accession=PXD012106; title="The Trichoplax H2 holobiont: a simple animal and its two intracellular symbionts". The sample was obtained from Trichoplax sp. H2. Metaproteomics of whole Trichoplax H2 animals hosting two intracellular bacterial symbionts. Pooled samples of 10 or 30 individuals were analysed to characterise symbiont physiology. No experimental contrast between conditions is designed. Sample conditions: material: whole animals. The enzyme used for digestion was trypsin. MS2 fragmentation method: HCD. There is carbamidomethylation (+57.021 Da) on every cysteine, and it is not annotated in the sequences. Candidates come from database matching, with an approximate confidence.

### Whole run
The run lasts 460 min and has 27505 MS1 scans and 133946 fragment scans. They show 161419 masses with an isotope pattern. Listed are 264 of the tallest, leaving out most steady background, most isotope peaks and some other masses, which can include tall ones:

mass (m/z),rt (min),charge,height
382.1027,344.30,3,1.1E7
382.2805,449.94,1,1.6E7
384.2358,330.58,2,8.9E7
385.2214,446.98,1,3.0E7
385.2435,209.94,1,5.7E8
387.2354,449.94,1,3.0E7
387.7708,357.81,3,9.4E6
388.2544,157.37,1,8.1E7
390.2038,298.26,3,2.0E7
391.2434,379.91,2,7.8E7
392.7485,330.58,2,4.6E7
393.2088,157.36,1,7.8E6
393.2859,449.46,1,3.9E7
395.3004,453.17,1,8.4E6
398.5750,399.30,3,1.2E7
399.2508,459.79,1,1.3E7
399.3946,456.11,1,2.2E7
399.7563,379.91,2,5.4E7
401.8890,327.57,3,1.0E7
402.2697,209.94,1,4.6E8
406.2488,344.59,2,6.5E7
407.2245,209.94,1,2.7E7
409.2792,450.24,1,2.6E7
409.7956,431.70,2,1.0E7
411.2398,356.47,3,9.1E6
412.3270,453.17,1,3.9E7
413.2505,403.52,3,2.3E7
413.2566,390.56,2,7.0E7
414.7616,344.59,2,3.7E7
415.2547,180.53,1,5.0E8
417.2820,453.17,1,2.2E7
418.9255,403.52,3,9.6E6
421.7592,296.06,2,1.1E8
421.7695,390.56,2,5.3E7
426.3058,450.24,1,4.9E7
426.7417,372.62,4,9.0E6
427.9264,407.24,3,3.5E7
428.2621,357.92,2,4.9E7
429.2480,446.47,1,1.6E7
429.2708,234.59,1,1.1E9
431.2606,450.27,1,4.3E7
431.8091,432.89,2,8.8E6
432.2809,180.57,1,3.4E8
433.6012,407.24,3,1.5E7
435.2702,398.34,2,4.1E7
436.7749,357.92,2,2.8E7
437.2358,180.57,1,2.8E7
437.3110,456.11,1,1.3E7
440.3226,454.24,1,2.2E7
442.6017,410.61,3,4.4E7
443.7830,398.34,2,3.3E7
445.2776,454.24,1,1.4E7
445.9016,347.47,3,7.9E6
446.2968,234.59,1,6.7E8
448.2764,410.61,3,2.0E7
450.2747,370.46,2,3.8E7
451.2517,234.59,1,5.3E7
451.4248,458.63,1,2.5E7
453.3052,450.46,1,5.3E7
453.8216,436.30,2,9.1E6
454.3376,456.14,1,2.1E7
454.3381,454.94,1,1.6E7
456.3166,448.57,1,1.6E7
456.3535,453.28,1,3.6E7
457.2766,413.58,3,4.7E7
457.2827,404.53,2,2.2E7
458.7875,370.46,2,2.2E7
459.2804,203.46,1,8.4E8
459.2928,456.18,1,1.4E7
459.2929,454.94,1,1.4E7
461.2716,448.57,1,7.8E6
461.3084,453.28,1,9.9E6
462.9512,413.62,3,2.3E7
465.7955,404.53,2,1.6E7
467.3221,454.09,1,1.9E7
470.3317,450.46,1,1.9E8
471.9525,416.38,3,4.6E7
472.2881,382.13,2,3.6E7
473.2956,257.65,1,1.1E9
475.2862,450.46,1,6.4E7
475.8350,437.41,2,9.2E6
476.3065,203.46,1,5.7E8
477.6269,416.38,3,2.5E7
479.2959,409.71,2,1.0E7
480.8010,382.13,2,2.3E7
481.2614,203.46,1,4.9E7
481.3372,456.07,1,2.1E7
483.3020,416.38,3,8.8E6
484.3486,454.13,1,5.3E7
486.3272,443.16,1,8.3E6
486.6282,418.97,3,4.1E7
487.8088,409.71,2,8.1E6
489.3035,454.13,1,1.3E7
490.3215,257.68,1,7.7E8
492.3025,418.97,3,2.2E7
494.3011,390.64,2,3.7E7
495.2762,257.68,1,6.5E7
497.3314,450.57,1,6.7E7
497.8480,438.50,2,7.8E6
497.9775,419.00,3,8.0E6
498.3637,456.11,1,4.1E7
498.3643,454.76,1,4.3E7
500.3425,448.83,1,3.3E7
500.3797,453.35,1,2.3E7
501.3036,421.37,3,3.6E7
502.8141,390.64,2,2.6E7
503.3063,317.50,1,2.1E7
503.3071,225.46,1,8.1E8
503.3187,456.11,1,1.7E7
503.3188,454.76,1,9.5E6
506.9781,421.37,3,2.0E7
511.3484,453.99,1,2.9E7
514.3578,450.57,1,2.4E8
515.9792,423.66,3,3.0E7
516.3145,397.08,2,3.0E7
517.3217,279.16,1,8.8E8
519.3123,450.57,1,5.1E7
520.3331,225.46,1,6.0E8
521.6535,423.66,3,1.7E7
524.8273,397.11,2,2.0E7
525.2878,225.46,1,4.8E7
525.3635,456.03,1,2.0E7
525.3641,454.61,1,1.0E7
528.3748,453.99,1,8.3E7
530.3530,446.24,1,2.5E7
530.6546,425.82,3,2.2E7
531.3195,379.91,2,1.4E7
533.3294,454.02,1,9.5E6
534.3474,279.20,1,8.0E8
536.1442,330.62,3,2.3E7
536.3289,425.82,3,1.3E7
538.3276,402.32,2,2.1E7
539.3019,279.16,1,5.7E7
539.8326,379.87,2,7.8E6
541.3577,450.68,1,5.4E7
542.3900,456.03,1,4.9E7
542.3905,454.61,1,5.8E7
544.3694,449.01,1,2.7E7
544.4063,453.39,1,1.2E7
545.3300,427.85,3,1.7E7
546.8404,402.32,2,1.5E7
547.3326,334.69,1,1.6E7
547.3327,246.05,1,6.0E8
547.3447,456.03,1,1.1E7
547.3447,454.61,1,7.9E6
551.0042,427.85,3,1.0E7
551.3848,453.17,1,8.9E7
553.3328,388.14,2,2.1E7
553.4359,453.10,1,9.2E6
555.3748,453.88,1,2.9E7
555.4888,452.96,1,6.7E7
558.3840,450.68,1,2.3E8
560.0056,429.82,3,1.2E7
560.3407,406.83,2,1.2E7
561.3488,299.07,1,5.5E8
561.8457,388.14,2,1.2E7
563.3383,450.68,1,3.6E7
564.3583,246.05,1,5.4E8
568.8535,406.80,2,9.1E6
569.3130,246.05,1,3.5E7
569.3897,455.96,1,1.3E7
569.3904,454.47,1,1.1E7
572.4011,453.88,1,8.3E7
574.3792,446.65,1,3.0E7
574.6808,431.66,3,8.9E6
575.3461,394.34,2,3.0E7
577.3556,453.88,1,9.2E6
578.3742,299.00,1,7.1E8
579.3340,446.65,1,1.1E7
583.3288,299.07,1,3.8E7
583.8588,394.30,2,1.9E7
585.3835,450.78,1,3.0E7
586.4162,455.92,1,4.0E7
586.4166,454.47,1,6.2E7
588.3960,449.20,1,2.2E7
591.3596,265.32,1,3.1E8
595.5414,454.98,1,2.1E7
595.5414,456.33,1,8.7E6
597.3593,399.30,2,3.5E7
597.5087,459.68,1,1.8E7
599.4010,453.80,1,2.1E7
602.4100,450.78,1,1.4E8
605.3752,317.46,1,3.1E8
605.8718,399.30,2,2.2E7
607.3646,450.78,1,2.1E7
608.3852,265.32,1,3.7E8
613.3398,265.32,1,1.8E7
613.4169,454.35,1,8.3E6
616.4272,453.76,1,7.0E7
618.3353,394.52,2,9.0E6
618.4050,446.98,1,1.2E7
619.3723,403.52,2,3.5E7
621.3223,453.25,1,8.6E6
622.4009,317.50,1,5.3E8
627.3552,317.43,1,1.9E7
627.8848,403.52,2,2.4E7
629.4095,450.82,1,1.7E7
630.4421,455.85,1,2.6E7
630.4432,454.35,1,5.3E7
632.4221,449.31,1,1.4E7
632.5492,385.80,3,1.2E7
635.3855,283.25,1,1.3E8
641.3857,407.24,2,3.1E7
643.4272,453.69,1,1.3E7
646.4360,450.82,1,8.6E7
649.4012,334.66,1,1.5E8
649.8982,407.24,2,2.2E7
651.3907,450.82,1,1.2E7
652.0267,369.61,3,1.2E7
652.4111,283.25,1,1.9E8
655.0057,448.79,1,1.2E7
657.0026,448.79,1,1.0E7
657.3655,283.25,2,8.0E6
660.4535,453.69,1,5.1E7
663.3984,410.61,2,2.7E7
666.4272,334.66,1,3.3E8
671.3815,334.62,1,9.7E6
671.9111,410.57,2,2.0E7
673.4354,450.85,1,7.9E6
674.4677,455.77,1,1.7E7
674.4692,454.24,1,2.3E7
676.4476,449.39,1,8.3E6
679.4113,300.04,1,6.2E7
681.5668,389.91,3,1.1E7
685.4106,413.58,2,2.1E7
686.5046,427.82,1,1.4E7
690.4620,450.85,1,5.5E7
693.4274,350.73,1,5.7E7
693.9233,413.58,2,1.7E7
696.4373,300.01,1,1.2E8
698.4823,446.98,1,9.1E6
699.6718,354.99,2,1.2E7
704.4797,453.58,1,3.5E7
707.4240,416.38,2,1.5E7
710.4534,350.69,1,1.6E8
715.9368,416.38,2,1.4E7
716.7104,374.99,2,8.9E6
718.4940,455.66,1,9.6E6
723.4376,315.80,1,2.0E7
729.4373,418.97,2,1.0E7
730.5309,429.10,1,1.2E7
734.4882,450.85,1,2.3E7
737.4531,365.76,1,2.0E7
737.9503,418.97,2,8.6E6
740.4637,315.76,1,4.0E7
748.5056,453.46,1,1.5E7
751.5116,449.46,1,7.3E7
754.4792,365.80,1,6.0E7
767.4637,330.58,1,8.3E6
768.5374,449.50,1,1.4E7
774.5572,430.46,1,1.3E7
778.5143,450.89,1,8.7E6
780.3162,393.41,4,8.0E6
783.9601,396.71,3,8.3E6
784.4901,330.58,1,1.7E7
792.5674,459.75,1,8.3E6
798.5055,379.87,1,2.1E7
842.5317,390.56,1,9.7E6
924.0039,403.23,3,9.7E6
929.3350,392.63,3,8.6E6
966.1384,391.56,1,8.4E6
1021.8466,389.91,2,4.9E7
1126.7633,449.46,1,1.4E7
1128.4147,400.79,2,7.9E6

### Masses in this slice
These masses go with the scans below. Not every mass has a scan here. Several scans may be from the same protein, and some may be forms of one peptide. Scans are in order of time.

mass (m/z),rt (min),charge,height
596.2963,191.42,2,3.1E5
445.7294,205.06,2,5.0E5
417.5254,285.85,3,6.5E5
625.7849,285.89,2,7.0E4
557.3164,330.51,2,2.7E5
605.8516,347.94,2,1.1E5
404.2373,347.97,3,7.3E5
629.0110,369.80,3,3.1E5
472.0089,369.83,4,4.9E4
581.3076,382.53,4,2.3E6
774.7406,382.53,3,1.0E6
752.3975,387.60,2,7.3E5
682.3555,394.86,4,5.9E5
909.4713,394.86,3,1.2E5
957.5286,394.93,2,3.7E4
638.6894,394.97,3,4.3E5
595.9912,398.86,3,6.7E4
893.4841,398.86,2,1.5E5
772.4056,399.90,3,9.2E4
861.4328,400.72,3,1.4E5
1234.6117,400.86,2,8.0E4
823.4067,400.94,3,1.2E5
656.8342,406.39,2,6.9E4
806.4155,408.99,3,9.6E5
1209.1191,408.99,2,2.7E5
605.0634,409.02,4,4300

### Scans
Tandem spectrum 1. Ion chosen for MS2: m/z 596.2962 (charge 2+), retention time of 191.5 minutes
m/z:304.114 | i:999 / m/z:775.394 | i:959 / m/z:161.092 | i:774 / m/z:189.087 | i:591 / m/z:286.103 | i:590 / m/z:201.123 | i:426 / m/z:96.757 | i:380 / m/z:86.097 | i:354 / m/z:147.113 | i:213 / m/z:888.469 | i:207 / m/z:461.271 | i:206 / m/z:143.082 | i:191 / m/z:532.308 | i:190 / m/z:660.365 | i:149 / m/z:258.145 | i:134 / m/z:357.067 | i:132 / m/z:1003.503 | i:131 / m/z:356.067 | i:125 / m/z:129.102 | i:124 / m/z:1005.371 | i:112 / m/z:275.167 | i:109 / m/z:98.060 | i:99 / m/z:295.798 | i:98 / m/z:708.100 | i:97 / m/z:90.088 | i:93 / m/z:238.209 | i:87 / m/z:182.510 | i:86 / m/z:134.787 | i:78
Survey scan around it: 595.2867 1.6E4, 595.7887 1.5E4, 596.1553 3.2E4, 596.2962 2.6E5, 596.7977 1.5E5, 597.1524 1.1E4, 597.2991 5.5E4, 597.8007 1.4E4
Putative peptide: TSDIDQASVQK (almost certain, 99%)
What each peak is:
- 86.097: Imm-L/I
- 129.102: y1-H2O
- 147.113: y1
- 161.092: a2
- 189.087: b2
- 258.145: y2-NH3
- 286.103: b3-H2O
- 304.114: b3
- 461.271: y4
- 532.308: y5
- 660.365: y6
- 775.394: y7
- 888.469: y8
- 1003.503: y9

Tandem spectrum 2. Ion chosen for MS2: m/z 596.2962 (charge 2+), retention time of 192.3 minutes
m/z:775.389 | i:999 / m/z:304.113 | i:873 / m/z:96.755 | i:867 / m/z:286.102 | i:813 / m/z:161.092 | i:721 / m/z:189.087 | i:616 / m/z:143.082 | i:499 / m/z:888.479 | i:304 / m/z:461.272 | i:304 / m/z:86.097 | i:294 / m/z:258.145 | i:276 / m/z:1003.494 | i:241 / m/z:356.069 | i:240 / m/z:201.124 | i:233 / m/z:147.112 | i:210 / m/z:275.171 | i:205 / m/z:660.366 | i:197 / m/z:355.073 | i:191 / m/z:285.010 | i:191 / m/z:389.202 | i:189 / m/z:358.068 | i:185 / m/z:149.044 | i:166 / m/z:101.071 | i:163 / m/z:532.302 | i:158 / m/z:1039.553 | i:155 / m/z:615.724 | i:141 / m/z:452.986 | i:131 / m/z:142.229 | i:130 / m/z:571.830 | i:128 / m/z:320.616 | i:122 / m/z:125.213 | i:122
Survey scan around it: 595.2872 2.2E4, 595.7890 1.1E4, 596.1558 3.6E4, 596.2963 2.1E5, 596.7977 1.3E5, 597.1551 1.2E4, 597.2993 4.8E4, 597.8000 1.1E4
The same precursor as scan 1. The peaks in common include scan 1's b3, y1, y4, y5, y6, y7, y8 and y9.
Putative peptide: TSDIDQASVQK (almost certain, 99%)
What each peak is:
- 86.097: Imm-L/I
- 101.071: Imm-Q
- 147.112: y1
- 161.092: a2
- 189.087: b2
- 258.145: y2-NH3
- 275.171: y2
- 286.102: b3-H2O
- 304.113: b3
- 461.272: y4
- 532.302: y5
- 660.366: y6
- 775.389: y7
- 888.479: y8
- 1003.494: y9

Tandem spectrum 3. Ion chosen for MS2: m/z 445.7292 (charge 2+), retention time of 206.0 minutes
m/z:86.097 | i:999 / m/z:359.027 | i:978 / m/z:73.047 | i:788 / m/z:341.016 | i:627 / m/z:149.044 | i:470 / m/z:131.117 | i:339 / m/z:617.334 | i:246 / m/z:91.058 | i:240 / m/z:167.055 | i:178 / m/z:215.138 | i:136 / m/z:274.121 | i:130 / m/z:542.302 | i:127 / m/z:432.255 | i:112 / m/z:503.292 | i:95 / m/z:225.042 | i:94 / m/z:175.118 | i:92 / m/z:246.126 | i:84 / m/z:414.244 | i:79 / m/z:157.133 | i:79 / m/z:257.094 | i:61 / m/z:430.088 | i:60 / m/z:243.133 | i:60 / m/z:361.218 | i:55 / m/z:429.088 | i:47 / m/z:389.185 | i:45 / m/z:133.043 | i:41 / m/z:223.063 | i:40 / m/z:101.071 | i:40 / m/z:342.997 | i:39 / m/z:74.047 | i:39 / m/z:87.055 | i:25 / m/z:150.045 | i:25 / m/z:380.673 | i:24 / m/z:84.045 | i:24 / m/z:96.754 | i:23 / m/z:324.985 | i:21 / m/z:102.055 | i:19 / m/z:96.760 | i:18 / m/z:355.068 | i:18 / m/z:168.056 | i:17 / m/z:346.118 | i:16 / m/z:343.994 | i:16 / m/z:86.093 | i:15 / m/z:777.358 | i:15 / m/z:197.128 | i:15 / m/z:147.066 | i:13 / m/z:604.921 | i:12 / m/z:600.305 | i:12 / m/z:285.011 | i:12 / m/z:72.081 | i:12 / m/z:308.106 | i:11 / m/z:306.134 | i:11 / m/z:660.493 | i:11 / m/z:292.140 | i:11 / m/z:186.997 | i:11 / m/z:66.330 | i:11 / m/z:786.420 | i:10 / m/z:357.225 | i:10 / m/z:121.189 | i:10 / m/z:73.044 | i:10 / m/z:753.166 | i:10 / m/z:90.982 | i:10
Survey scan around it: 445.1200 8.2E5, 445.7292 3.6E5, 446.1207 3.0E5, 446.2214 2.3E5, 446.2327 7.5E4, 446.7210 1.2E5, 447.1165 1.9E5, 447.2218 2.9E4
Putative peptide: LCNAASVR (almost certain, 99%)
What each peak is:
- 72.081: Imm-V
- 86.097: Imm-L/I
- 87.055: Imm-N
- 133.043: Imm-C(cam)
- 175.118: y1
- 246.126: a2
- 274.121: b2
- 346.118: internal CNA
- 361.218: y3
- 380.673: y7-NH3 2+
- 389.185: y7 2+
- 414.244: y4-H2O
- 432.255: y4
- 503.292: y5
- 600.305: y6-NH3
- 617.334: y6
- 777.358: y7

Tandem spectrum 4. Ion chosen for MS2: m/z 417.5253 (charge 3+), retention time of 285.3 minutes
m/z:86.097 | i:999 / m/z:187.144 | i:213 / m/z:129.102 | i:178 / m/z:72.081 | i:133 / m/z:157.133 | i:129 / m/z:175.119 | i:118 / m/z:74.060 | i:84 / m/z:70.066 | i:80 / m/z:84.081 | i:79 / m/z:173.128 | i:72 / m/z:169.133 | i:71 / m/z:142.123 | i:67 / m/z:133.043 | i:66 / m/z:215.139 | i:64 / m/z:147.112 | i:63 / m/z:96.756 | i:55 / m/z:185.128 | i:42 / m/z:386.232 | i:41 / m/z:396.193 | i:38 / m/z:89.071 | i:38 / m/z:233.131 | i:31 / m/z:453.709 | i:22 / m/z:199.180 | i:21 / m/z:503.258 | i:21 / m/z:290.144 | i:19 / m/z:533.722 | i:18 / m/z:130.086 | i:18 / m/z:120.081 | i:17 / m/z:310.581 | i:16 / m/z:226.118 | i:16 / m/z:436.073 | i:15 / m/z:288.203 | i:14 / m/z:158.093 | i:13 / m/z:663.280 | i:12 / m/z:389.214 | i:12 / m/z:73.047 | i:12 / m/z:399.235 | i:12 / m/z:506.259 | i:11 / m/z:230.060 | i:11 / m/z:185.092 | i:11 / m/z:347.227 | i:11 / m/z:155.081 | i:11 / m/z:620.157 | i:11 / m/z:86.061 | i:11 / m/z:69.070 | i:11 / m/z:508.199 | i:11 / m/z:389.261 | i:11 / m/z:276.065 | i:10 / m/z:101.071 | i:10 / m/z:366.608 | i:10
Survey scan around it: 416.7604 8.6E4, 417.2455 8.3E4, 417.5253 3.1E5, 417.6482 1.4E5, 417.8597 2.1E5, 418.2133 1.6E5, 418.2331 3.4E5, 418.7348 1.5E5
Putative peptide: LACDKCNVDR (almost certain, 99%)
What each peak is:
- 72.081: Imm-V
- 84.081: Imm-K-NH3
- 86.097: Imm-L/I
- 133.043: Imm-C(cam)
- 157.133: a2
- 158.093: y1-NH3
- 175.119: y1
- 185.128: b2
- 276.065: internal CD
- 290.144: y2
- 389.214: y3
- 396.193: y6 2+
- 453.709: y7 2+
- 503.258: y4
- 533.722: y8 2+
- 663.280: y5

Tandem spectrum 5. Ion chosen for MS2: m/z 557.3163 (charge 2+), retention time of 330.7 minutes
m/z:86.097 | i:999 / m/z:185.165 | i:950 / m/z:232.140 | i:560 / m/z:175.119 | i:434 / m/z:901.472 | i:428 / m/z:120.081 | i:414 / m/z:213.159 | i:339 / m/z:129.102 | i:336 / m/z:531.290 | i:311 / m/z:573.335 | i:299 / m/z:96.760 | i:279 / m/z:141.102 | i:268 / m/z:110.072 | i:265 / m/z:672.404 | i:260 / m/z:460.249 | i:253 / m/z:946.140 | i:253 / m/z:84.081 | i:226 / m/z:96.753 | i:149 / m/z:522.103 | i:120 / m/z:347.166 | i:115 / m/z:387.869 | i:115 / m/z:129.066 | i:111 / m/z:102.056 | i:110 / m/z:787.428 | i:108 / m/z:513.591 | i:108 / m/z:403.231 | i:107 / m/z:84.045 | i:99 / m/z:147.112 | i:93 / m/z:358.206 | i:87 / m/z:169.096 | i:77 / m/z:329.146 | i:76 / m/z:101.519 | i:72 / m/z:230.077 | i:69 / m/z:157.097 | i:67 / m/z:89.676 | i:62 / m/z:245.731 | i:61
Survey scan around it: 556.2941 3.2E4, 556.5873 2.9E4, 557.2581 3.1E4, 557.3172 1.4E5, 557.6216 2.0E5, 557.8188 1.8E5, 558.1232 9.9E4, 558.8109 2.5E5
Putative peptide: VLNDVILDGR (almost certain, 99%)
What each peak is:
- 86.097: Imm-L/I
- 175.119: y1
- 185.165: a2
- 213.159: b2
- 230.077: internal ND
- 232.140: y2
- 329.146: internal NDV
- 347.166: y3
- 460.249: y4
- 573.335: y5
- 672.404: y6
- 787.428: y7
- 901.472: y8

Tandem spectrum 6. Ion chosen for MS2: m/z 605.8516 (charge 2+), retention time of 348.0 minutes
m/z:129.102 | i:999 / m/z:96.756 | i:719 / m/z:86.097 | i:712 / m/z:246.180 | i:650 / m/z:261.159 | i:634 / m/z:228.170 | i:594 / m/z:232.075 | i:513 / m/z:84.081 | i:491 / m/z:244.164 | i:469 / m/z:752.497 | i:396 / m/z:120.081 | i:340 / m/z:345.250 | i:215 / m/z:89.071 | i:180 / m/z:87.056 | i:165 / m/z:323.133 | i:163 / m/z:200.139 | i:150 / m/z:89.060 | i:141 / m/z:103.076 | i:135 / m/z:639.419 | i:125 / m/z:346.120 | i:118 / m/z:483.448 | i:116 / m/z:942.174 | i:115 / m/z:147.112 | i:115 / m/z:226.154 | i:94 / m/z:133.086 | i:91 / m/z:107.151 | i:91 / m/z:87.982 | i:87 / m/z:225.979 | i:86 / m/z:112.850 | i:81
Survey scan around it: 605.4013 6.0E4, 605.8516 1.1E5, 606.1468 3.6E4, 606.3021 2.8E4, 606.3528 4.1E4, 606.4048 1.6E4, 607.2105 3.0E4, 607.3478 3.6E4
Putative peptide: ACNILGKPLPK (almost certain, 99%)
What each peak is:
- 84.081: Imm-K-NH3
- 86.097: Imm-L/I
- 87.056: Imm-N
- 129.102: y1-H2O
- 147.112: y1
- 226.154: y2-H2O
- 232.075: b2
- 244.164: y2
- 346.120: b3
- 639.419: y6
- 752.497: y7

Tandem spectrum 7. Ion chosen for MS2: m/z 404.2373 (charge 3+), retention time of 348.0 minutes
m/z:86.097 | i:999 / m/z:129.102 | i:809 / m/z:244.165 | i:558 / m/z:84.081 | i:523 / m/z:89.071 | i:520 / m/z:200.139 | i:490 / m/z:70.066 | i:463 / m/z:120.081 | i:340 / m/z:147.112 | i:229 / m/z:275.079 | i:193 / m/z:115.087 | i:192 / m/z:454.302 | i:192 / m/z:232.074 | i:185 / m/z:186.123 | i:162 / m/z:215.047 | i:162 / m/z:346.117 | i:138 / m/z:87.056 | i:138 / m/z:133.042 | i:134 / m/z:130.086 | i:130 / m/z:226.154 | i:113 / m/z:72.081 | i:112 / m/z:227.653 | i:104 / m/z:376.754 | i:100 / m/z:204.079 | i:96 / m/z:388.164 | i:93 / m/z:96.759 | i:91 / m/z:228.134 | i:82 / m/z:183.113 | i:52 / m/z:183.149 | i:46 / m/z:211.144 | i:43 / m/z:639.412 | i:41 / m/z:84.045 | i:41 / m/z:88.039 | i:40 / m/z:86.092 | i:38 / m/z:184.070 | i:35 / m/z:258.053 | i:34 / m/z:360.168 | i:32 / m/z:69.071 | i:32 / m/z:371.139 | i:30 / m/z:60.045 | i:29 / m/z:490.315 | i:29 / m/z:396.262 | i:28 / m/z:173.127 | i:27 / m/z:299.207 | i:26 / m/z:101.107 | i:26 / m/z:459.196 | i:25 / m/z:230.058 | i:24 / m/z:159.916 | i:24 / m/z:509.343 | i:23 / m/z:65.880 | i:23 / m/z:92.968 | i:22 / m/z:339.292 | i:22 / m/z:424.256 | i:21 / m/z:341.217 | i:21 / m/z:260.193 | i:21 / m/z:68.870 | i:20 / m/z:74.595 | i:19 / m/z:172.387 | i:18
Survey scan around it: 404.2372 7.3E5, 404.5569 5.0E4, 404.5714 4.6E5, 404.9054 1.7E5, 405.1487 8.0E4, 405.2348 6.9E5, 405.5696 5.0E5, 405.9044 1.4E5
Same neutral mass as scan 6, at another charge and at about the same time. Recurring here: scan 6's b2, b3, y1, y2 and y6.
Putative peptide: ACNILGKPLPK (almost certain, 99%)
What each peak is:
- 70.066: Imm-P
- 84.081: Imm-K-NH3
- 86.097: Imm-L/I
- 87.056: Imm-N
- 101.107: Imm-K
- 129.102: y1-H2O
- 130.086: y1-NH3
- 133.042: Imm-C(cam)
- 147.112: y1
- 204.079: a2
- 226.154: y2-H2O
- 227.653: y4 2+
- 232.074: b2
- 244.165: y2
- 299.207: internal LGK
- 341.217: internal NIL
- 346.117: b3
- 376.754: y7 2+
- 388.164: internal CNI
- 396.262: internal LGKP
- 454.302: y4
- 459.196: b4
- 490.315: y9 2+
- 639.412: y6

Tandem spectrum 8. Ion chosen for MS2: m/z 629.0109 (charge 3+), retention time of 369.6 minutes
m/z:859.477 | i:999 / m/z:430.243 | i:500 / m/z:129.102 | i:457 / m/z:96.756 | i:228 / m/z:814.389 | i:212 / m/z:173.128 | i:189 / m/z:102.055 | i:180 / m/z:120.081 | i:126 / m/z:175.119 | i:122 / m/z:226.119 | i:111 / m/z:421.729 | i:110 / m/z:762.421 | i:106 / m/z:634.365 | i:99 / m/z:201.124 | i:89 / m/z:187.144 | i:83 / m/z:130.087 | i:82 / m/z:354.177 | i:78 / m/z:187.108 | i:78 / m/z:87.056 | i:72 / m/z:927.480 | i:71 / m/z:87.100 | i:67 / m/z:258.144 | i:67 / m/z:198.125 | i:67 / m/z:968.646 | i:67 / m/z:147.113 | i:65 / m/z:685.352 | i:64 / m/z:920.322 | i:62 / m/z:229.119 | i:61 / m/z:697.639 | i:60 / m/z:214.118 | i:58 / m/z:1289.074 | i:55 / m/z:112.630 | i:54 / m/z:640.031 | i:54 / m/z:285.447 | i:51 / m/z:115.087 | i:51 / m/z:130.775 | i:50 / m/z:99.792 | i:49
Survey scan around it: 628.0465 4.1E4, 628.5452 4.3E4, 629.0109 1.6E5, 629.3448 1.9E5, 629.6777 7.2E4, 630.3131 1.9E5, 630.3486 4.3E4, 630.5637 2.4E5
Putative peptide: DVEKNVEIVPQQAFLR (highly likely, 90%)
What each peak is:
- 87.056: Imm-N
- 102.055: Imm-E
- 120.081: Imm-F
- 175.119: y1
- 187.108: a2
- 198.125: internal PQ-CO
- 201.124: internal VE-CO
- 214.118: internal NV
- 226.119: internal PQ
- 229.119: internal VE
- 258.144: internal EK
- 354.177: internal PQQ
- 421.729: y7-NH3 2+
- 430.243: y7 2+
- 634.365: y5
- 685.352: b6
- 762.421: y6
- 814.389: b7
- 859.477: y7
- 927.480: b8

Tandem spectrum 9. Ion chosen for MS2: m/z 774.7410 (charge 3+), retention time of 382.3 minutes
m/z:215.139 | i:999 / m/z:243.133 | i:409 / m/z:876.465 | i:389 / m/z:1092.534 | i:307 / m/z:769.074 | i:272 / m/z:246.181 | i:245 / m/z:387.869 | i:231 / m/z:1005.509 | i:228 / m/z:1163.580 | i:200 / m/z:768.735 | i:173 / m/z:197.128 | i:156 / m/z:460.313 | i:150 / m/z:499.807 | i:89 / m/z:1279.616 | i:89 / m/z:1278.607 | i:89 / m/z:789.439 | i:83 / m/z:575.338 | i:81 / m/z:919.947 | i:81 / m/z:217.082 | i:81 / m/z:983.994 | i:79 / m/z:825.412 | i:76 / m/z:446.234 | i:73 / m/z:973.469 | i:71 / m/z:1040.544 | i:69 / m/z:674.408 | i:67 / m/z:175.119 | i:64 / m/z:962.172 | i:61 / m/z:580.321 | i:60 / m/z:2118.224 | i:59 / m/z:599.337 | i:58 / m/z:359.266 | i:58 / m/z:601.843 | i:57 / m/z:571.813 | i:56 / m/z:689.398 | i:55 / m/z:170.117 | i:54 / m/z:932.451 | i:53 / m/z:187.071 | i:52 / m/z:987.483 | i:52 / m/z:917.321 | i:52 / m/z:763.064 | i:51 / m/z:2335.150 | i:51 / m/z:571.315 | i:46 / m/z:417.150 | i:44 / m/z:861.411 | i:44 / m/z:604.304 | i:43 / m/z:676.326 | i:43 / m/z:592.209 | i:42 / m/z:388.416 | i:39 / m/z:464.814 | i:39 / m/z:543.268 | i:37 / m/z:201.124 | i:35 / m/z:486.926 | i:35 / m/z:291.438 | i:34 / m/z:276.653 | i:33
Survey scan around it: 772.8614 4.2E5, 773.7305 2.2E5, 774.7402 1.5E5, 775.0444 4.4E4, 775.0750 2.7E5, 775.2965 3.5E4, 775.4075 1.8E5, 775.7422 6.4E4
Putative peptide: EILKDKFGIDASESDVDTIVK (almost certain, 99%)
What each peak is:
- 187.071: internal DA
- 215.139: a2
- 217.082: internal SE
- 243.133: b2
- 246.181: y2
- 359.266: y3
- 460.313: y4
- 571.315: b10-H2O 2+
- 571.813: b10-NH3 2+
- 575.338: y5
- 580.321: b10 2+
- 599.337: b5
- 674.408: y6
- 768.735: precursor-H2O 3+
- 769.074: precursor-NH3 3+
- 789.439: y7
- 876.465: y8
- 919.947: y17 2+
- 973.469: b18-H2O 2+
- 983.994: y18 2+
- 1005.509: y9
- 1040.544: y19 2+
- 1092.534: y10
- 1163.580: y11
- 1278.607: y12
- 1279.616: y12 isotope

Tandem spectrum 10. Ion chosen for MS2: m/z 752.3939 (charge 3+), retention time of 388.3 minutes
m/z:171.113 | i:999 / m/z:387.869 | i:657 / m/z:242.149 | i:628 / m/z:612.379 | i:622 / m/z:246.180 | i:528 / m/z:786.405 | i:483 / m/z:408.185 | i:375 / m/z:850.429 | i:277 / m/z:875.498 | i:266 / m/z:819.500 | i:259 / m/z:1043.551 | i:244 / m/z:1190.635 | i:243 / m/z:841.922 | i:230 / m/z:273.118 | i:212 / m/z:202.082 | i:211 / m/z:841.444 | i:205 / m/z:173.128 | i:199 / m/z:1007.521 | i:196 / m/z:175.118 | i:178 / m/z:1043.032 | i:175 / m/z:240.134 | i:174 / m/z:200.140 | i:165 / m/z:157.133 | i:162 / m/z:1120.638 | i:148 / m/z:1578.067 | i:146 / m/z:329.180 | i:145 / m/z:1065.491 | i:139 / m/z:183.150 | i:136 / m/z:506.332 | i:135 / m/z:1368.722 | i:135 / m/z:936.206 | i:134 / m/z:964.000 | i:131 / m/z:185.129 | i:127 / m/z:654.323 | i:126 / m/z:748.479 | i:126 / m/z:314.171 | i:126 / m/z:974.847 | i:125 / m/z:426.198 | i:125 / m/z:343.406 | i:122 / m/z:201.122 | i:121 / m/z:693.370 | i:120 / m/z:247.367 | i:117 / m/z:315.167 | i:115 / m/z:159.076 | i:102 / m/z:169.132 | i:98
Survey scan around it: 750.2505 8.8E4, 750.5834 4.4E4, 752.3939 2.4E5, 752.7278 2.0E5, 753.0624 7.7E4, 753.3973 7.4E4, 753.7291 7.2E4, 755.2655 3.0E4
Putative peptide: GLASNIQADEHSNVAIEFIVK (highly likely, 90%)
What each peak is:
- 157.133: internal LA-CO
- 159.076: internal AS
- 171.113: b2
- 185.129: internal LA
- 202.082: internal SN
- 242.149: b3
- 246.180: y2
- 273.118: internal ASN
- 314.171: internal AIE
- 315.167: internal SNI
- 329.180: b4
- 426.198: b5-NH3
- 506.332: y4
- 693.370: y12 2+
- 786.405: y14 2+
- 819.500: y7
- 841.922: y15-NH3 2+
- 850.429: y15 2+
- 964.000: y17 2+
- 1007.521: y18 2+
- 1043.032: y19 2+
- 1368.722: y12-NH3

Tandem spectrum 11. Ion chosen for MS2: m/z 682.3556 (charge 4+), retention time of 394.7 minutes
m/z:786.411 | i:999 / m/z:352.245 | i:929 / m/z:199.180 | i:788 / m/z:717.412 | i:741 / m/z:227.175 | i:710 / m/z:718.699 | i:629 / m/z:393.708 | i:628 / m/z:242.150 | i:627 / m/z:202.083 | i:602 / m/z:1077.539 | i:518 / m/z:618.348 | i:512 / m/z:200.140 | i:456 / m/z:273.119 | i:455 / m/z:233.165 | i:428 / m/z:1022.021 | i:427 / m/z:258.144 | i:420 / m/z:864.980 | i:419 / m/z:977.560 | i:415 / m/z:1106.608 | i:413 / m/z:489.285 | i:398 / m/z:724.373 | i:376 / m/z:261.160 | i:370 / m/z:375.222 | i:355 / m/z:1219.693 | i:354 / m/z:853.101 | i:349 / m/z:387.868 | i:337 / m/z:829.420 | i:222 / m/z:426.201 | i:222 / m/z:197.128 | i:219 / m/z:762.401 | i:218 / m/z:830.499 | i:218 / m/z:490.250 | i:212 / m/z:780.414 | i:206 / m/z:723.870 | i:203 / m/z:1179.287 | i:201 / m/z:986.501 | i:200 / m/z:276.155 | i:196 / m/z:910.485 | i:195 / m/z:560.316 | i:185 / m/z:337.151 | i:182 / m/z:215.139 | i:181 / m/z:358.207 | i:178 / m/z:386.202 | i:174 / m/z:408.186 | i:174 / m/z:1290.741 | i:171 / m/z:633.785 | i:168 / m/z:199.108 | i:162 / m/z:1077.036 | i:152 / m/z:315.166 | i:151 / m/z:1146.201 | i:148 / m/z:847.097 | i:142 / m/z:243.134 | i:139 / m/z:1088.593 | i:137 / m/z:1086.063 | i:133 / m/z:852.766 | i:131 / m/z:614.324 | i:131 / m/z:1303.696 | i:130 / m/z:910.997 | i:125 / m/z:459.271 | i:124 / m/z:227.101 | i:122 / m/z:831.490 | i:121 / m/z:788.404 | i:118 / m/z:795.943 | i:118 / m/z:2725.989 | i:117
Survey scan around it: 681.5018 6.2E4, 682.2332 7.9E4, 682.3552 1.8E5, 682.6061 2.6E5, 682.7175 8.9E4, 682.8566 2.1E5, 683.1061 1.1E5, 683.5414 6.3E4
Relative to scan 10, the neutral mass is about 471.23 Da heavier. Recurring here: scan 10's b3. Moved by the same mass, divided by the ion's charge: that scan's y2 to 717.412 (y6 here), y4 to 977.560 (y8 here), y7 to 1290.741 (y11 here), y14 2+ to 1022.021 (y18 2+ here), y15 2+ to 1086.063 (y19 2+ here).
Putative peptide: GLASNIQADEHSNVAIEFIVKDVEK (almost certain, 99%)
What each peak is:
- 242.150: b3
- 258.144: y2-H2O
- 273.119: internal ASN
- 276.155: y2
- 315.166: internal SNI
- 375.222: y3
- 386.202: internal LASN
- 426.201: b5-NH3
- 489.285: y8 2+
- 490.250: y4
- 618.348: y5
- 717.412: y6
- 724.373: y19 3+
- 795.943: y14 2+
- 830.499: y7
- 852.766: y23 3+
- 853.101: y23 3+ isotope
- 977.560: y8
- 986.501: y17 2+
- 1022.021: y18 2+
- 1077.036: y19-H2O 2+
- 1077.539: y19-NH3 2+
- 1086.063: y19 2+
- 1088.593: y9-H2O
- 1106.608: y9
- 1219.693: y10
- 1290.741: y11

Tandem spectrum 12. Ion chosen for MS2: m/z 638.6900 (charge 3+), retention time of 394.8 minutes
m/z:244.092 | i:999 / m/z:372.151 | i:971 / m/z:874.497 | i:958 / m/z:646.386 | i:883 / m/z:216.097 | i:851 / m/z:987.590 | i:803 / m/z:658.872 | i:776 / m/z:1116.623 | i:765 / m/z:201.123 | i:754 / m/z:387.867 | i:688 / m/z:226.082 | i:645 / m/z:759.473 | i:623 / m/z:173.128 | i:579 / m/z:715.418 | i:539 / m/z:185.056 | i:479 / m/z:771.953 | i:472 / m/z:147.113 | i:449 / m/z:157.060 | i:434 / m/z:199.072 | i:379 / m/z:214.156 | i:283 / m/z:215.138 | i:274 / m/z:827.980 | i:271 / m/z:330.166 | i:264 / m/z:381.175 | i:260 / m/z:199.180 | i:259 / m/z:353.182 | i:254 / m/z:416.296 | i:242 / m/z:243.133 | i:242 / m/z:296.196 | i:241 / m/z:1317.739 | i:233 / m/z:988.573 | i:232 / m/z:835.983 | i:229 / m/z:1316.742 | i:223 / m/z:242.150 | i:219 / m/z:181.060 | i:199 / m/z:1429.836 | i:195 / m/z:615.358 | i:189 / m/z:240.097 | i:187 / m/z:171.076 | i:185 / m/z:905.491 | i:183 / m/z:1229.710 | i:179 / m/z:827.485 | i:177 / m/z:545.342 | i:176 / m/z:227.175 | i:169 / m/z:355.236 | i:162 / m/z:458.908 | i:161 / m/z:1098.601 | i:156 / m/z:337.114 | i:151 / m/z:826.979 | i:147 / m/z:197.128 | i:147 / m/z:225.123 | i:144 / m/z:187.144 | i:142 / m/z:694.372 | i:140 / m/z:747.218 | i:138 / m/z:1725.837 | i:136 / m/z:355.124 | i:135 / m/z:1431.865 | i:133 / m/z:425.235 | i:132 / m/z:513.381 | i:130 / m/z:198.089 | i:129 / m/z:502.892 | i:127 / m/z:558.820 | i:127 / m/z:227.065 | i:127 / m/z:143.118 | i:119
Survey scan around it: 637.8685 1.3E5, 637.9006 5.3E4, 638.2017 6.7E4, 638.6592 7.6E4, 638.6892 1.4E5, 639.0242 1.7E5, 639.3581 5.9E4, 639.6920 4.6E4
Putative peptide: NEQLLSLELDITELRK (almost certain, 99%)
What each peak is:
- 147.113: y1
- 173.128: internal LS-CO
- 187.144: internal IT-CO
- 197.128: internal IT-H2O
- 199.180: internal LL-CO
- 201.123: internal LS
- 214.156: internal QL-CO
- 215.138: internal IT
- 216.097: a2
- 225.123: internal LE-H2O
- 226.082: b2-H2O
- 227.065: b2-NH3
- 227.175: internal LL
- 242.150: internal QL
- 243.133: internal LE
- 244.092: b2
- 330.166: internal SLE
- 355.124: b3-NH3
- 355.236: internal QLL
- 372.151: b3
- 416.296: y3
- 545.342: y4
- 558.820: y9 2+
- 615.358: y10 2+
- 646.386: y5
- 658.872: y11 2+
- 715.418: y12 2+
- 759.473: y6
- 771.953: y13 2+
- 826.979: y14-H2O 2+
- 827.485: y14-NH3 2+
- 827.980: y14-NH3 2+ isotope
- 835.983: y14 2+
- 874.497: y7
- 987.590: y8
- 1098.601: y9-H2O
- 1116.623: y9
- 1229.710: y10
- 1316.742: y11
- 1317.739: y11 isotope
- 1429.836: y12

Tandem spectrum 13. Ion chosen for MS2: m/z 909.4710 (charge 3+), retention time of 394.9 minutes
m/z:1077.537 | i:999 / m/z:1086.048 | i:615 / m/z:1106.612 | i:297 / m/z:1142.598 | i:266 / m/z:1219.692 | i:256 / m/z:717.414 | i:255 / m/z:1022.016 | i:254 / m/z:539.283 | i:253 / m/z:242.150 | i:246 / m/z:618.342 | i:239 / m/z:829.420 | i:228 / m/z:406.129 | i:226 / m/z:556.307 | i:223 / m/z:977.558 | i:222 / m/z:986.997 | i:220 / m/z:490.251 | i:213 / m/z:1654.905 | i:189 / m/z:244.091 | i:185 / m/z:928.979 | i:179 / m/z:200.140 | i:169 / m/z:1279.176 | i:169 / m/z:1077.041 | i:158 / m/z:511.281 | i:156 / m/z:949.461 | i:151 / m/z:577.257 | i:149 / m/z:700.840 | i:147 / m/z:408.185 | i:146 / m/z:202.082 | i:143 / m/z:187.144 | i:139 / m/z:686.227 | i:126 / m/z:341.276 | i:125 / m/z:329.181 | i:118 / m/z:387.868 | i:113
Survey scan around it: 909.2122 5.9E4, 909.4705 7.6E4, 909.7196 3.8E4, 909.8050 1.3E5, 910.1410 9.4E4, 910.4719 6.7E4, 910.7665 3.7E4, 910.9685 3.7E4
The same neutral mass as scan 11, in a different charge state and at about the same time. Recurring here: that scan's y4, y5, y6, y8, y9, y10, y18 2+ and y19 2+.
Putative peptide: GLASNIQADEHSNVAIEFIVKDVEK (almost certain, 99%)
What each peak is:
- 202.082: internal SN
- 242.150: b3
- 329.181: b4
- 490.251: y4
- 539.283: b6-NH3
- 556.307: b6
- 618.342: y5
- 717.414: y6
- 928.979: y16 2+
- 977.558: y8
- 1022.016: y18 2+
- 1077.041: y19-H2O 2+
- 1077.537: y19-NH3 2+
- 1086.048: y19 2+
- 1106.612: y9
- 1142.598: y20 2+
- 1219.692: y10

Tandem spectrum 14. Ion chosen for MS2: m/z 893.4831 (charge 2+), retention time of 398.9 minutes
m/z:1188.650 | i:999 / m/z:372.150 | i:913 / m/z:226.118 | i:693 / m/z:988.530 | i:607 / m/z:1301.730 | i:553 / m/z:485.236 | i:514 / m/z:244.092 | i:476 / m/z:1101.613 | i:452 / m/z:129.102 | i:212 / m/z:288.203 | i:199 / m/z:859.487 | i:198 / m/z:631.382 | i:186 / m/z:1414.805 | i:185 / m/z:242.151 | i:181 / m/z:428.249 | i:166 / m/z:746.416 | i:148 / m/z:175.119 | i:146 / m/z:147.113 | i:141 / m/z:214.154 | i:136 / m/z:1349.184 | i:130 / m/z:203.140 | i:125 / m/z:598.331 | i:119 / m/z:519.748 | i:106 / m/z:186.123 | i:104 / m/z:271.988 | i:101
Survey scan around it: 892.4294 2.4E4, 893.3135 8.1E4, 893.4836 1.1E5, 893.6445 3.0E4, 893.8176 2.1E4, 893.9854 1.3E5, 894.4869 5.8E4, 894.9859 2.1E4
Relative to scan 12, the neutral mass is about 128.10 Da lighter. Recurring here: that scan's b2 and b3. Moved by the same mass: scan 12's y3 to 288.203 (y2 here), y6 to 631.382 (y5 here), y8 to 859.487 (y7 here), y9 to 988.530 (y8 here), y10 to 1101.613 (y9 here).
Putative peptide: NEQLLSLELDITELR (almost certain, 99%)
What each peak is:
- 175.119: y1
- 214.154: internal QL-CO
- 242.151: internal QL
- 244.092: b2
- 288.203: y2
- 372.150: b3
- 485.236: b4
- 631.382: y5
- 859.487: y7
- 988.530: y8
- 1101.613: y9
- 1188.650: y10
- 1301.730: y11
- 1414.805: y12

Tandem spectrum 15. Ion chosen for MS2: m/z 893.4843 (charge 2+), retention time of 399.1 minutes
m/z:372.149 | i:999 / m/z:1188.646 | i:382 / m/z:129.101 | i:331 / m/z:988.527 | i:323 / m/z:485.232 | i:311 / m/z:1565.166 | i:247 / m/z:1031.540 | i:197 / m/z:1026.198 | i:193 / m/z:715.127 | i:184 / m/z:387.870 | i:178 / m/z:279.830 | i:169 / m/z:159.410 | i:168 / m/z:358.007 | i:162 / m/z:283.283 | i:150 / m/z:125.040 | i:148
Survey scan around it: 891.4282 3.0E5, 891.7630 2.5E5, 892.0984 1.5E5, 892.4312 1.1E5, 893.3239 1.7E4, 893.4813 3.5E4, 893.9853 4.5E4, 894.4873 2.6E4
Same precursor as scan 14 and at about the same time. Shared peaks include that scan's b3, b4, y8 and y10.
Putative peptide: NEQLLSLELDITELR (highly likely, 90%)
What each peak is:
- 372.149: b3
- 485.232: b4
- 988.527: y8
- 1188.646: y10

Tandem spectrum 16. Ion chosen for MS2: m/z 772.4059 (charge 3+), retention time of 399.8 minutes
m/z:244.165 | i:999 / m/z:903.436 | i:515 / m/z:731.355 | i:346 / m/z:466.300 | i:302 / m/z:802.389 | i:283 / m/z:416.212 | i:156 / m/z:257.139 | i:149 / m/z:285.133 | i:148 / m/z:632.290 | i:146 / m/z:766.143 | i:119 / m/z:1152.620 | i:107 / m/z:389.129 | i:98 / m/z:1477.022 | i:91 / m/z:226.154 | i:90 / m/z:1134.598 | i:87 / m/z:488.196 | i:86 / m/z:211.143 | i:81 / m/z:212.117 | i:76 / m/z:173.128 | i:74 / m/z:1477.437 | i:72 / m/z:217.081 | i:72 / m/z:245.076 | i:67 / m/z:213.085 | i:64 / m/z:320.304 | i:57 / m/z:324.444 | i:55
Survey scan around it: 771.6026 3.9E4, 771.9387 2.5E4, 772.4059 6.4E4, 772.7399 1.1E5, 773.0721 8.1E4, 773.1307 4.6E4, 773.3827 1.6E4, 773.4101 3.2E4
Putative peptide: ELKLPIVDEDFLTAVTDGDPK (highly likely, 90%)
What each peak is:
- 211.143: internal LP
- 213.085: internal DP
- 217.081: internal TD
- 226.154: y2-H2O
- 244.165: y2
- 245.076: internal DE
- 389.129: internal TDGD
- 416.212: y4
- 466.300: b4-H2O
- 632.290: y6
- 731.355: y7
- 802.389: y8
- 903.436: y9
- 1134.598: b10-H2O
- 1152.620: b10

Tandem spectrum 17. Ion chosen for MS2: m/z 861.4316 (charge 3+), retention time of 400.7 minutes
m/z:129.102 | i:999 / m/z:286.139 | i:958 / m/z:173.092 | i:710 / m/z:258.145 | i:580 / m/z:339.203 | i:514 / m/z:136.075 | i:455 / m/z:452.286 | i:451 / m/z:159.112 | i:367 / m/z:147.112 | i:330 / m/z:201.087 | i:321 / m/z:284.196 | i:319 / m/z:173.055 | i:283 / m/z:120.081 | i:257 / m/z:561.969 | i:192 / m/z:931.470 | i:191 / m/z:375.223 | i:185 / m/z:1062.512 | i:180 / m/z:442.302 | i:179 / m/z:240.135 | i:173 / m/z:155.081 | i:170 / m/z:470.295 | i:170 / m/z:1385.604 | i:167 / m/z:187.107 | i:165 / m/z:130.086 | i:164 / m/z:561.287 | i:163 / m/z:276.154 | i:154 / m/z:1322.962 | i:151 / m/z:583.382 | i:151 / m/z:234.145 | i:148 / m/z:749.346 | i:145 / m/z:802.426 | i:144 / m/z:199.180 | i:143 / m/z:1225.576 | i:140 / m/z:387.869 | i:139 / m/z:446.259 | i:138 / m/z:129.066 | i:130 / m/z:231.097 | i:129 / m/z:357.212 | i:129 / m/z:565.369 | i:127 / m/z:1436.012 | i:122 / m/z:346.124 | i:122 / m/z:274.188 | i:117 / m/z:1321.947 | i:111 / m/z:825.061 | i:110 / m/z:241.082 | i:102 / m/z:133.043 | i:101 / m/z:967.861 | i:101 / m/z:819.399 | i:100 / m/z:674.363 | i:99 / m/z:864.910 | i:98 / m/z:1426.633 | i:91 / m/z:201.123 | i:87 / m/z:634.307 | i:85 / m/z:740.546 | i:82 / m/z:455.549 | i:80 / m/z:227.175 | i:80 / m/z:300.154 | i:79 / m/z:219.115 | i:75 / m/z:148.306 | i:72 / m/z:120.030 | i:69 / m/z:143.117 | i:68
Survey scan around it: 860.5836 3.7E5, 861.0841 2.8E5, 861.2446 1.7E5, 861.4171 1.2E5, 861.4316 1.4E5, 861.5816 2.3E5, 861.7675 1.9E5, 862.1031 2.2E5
Putative peptide: SVIGLIIGTGTNACYMEQLDAVEK (almost certain, 99%)
What each peak is:
- 129.102: y1-H2O
- 130.086: y1-NH3
- 133.043: Imm-C(cam)
- 136.075: Imm-Y
- 147.112: y1
- 159.112: a2
- 187.107: b2
- 199.180: internal LI-CO
- 227.175: internal LI
- 258.145: y2-H2O
- 276.154: y2
- 284.196: internal IGL
- 286.139: internal DAV
- 300.154: internal LDA
- 339.203: b4-H2O
- 357.212: b4
- 375.223: y3
- 442.302: a5
- 446.259: y4
- 452.286: b5-H2O
- 470.295: b5
- 561.287: y5
- 565.369: b6-H2O
- 583.382: b6
- 674.363: y6
- 802.426: y7
- 931.470: y8
- 1062.512: y9
- 1225.576: y10
- 1385.604: y11

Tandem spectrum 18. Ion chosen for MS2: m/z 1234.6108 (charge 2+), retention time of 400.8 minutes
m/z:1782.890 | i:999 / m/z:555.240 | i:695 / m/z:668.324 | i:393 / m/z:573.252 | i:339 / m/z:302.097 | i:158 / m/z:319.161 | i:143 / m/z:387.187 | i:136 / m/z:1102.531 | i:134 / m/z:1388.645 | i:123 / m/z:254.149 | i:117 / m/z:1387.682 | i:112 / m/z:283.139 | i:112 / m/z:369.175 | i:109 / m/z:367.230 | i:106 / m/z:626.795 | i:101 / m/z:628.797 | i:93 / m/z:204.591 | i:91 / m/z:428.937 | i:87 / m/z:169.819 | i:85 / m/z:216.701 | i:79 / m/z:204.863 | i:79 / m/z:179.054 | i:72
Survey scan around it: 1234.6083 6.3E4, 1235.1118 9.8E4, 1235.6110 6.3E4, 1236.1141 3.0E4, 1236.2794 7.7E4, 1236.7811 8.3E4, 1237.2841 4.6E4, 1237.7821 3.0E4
Putative peptide: DADIGTIPNAIGEVLNQADEIGDK (highly likely, 90%)
What each peak is:
- 283.139: internal PNA
- 302.097: b3
- 319.161: y3
- 387.187: internal DIGT
- 555.240: b6-H2O
- 573.252: b6
- 668.324: b7-H2O
- 1102.531: y10
- 1387.682: y13
- 1782.890: y17

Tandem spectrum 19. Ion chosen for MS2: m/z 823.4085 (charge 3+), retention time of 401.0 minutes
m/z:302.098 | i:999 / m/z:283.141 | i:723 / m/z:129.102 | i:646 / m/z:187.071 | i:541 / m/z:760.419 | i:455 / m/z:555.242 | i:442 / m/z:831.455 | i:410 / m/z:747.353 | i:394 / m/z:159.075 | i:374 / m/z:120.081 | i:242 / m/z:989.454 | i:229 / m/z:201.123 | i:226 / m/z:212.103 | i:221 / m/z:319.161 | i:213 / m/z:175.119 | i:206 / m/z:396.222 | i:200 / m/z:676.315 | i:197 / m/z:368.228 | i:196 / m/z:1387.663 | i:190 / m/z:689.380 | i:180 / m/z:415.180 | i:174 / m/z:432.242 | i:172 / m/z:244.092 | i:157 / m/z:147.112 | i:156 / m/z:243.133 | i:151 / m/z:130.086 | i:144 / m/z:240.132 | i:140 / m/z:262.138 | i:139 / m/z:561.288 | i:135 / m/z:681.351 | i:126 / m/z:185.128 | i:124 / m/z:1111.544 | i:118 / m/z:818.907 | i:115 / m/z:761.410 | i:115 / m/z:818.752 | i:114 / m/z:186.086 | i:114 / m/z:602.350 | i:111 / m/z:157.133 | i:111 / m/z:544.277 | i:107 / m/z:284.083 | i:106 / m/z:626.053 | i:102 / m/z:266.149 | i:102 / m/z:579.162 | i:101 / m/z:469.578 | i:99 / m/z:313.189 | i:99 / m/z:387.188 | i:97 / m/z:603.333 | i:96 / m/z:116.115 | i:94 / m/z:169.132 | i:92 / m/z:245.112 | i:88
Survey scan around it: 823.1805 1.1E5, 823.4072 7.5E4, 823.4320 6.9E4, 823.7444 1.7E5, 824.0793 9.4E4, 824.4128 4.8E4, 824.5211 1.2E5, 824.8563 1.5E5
The same neutral mass as scan 18, at another charge and at about the same time. Recurring here: scan 18's b3, y3 and y13.
Putative peptide: DADIGTIPNAIGEVLNQADEIGDK (almost certain, 99%)
What each peak is:
- 129.102: y1-H2O
- 130.086: y1-NH3
- 147.112: y1
- 157.133: internal AI-CO
- 159.075: a2
- 185.128: internal AI
- 186.086: internal NA
- 187.071: b2
- 212.103: internal PN
- 243.133: internal EI
- 245.112: y2-NH3
- 262.138: y2
- 283.141: internal PNA
- 284.083: b3-H2O
- 302.098: b3
- 319.161: y3
- 387.188: a4
- 396.222: internal IPNA
- 415.180: b4
- 432.242: y4
- 555.242: b6-H2O
- 561.288: y5
- 676.315: y6
- 747.353: y7
- 989.454: y9
- 1387.663: y13

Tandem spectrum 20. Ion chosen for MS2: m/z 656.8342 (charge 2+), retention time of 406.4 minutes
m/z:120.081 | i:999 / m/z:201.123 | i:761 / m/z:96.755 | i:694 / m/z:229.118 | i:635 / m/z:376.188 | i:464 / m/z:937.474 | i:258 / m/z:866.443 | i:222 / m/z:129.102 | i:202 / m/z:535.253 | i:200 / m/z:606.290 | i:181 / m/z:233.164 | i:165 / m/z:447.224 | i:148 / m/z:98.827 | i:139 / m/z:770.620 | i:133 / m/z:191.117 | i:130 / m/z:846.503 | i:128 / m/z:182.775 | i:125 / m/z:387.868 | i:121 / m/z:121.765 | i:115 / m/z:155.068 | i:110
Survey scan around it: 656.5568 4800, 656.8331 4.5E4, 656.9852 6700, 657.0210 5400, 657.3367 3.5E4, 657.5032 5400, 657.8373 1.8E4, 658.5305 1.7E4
Putative peptide: DLFAFIADCIK (almost certain, 99%)
What each peak is:
- 120.081: Imm-F
- 129.102: y1-H2O
- 201.123: a2
- 229.118: b2
- 376.188: b3
- 447.224: b4
- 535.253: y4
- 606.290: y5
- 866.443: y7
- 937.474: y8

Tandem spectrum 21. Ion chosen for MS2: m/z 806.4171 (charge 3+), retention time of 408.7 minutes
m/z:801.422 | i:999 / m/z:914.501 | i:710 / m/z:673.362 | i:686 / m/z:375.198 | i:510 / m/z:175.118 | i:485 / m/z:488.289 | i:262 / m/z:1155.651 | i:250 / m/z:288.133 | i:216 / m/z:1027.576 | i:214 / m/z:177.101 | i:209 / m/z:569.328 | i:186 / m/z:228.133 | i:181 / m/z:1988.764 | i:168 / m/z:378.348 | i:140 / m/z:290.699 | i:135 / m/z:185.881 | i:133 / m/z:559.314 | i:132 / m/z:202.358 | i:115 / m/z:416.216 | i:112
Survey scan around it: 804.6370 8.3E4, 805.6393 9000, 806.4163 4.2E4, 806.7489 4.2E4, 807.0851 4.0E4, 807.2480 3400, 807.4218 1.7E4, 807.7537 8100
Putative peptide: GFTASGVEGEEVVQLLQNALAER (highly likely, 90%)
What each peak is:
- 175.118: y1
- 177.101: a2
- 228.133: internal VQ
- 288.133: b3-H2O
- 375.198: y3
- 488.289: y4
- 559.314: y5
- 569.328: y10-H2O 2+
- 673.362: y6
- 801.422: y7
- 914.501: y8
- 1027.576: y9
- 1155.651: y10

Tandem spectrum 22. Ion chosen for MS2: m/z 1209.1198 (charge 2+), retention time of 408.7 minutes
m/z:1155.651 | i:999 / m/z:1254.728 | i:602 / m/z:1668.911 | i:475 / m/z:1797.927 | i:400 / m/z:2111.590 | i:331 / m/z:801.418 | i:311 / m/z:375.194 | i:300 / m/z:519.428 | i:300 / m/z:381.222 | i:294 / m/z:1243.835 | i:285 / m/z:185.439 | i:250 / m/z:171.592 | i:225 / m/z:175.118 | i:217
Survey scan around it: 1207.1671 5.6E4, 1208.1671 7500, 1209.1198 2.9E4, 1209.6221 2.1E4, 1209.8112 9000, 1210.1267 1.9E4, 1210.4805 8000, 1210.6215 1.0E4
The same neutral mass as scan 21, at another charge and at about the same time. Recurring here: scan 21's y1, y3, y7 and y10.
Putative peptide: GFTASGVEGEEVVQLLQNALAER (highly likely, 90%)
What each peak is:
- 175.118: y1
- 375.194: y3
- 801.418: y7
- 1155.651: y10
- 1254.728: y11
- 1668.911: y15
- 1797.927: y16

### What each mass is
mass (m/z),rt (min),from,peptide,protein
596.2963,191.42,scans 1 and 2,TSDIDQASVQK,Dolichyl-diphosphooligosaccharide--protein glycosyltransferase subunit 2 (B3SAA0)
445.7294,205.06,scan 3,LCNAASVR,Phosphotransferase (B3S8Y6)
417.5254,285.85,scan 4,LACDKCNVDR,Dolichyl-diphosphooligosaccharide--protein glycosyltransferase subunit 2 (B3SAA0)
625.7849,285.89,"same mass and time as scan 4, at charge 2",LACDKCNVDR,Dolichyl-diphosphooligosaccharide--protein glycosyltransferase subunit 2 (B3SAA0)
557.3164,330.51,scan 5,VLNDVILDGR,Dolichyl-diphosphooligosaccharide--protein glycosyltransferase subunit 2 (B3SAA0)
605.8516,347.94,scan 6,ACNILGKPLPK,Dolichyl-diphosphooligosaccharide--protein glycosyltransferase subunit 2 (B3SAA0)
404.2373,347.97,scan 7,ACNILGKPLPK,Dolichyl-diphosphooligosaccharide--protein glycosyltransferase subunit 2 (B3SAA0)
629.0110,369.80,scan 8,DVEKNVEIVPQQAFLR,Dolichyl-diphosphooligosaccharide--protein glycosyltransferase subunit 2 (B3SAA0)
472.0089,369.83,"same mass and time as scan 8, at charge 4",DVEKNVEIVPQQAFLR,Dolichyl-diphosphooligosaccharide--protein glycosyltransferase subunit 2 (B3SAA0)
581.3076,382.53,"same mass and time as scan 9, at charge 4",EILKDKFGIDASESDVDTIVK,Phosphotransferase (B3S8Y6)
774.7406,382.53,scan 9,EILKDKFGIDASESDVDTIVK,Phosphotransferase (B3S8Y6)
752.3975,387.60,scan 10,GLASNIQADEHSNVAIEFIVK,Dolichyl-diphosphooligosaccharide--protein glycosyltransferase subunit 2 (B3SAA0)
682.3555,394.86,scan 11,GLASNIQADEHSNVAIEFIVKDVEK,Dolichyl-diphosphooligosaccharide--protein glycosyltransferase subunit 2 (B3SAA0)
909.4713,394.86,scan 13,GLASNIQADEHSNVAIEFIVKDVEK,Dolichyl-diphosphooligosaccharide--protein glycosyltransferase subunit 2 (B3SAA0)
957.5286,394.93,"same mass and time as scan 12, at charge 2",NEQLLSLELDITELRK,Dolichyl-diphosphooligosaccharide--protein glycosyltransferase subunit 2 (B3SAA0)
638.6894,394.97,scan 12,NEQLLSLELDITELRK,Dolichyl-diphosphooligosaccharide--protein glycosyltransferase subunit 2 (B3SAA0)
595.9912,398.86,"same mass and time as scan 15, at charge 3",NEQLLSLELDITELR,Dolichyl-diphosphooligosaccharide--protein glycosyltransferase subunit 2 (B3SAA0)
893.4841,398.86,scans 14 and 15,NEQLLSLELDITELR,Dolichyl-diphosphooligosaccharide--protein glycosyltransferase subunit 2 (B3SAA0)
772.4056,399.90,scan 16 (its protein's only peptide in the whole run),ELKLPIVDEDFLTAVTDGDPK,Poly [ADP-ribose] polymerase (B3RJY6) (rests on one peptide)
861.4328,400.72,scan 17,SVIGLIIGTGTNACYMEQLDAVEK,Phosphotransferase (B3S8Y6)
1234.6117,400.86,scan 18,DADIGTIPNAIGEVLNQADEIGDK,Dolichyl-diphosphooligosaccharide--protein glycosyltransferase subunit 2 (B3SAA0)
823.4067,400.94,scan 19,DADIGTIPNAIGEVLNQADEIGDK,Dolichyl-diphosphooligosaccharide--protein glycosyltransferase subunit 2 (B3SAA0)
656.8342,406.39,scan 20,DLFAFIADCIK,Phosphotransferase (B3S8Y6)
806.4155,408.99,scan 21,GFTASGVEGEEVVQLLQNALAER,Phosphotransferase (B3S8Y6)
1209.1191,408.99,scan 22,GFTASGVEGEEVVQLLQNALAER,Phosphotransferase (B3S8Y6)
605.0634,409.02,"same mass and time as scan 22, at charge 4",GFTASGVEGEEVVQLLQNALAER,Phosphotransferase (B3S8Y6)

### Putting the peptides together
- Scans 1, 2, 4, 5, 6, 7, 8, 10, 11, 12, 13, 14, 15, 18 and 19: 10 peptides of Dolichyl-diphosphooligosaccharide--protein glycosyltransferase subunit 2 (TRIADDRAFT_64329, B3SAA0, Trichoplax adhaerens). These scans cover residues 108-117, 171-194, 289-299, 383-393, 402-448 and 456-471 of its 634 residues.
- Scans 3, 9, 17, 20, 21 and 22: 5 peptides of Phosphotransferase (TRIADDRAFT_50939, B3S8Y6, Trichoplax adhaerens). These scans cover residues 74-84, 123-145, 174-197 and 306-334 of its 410 residues.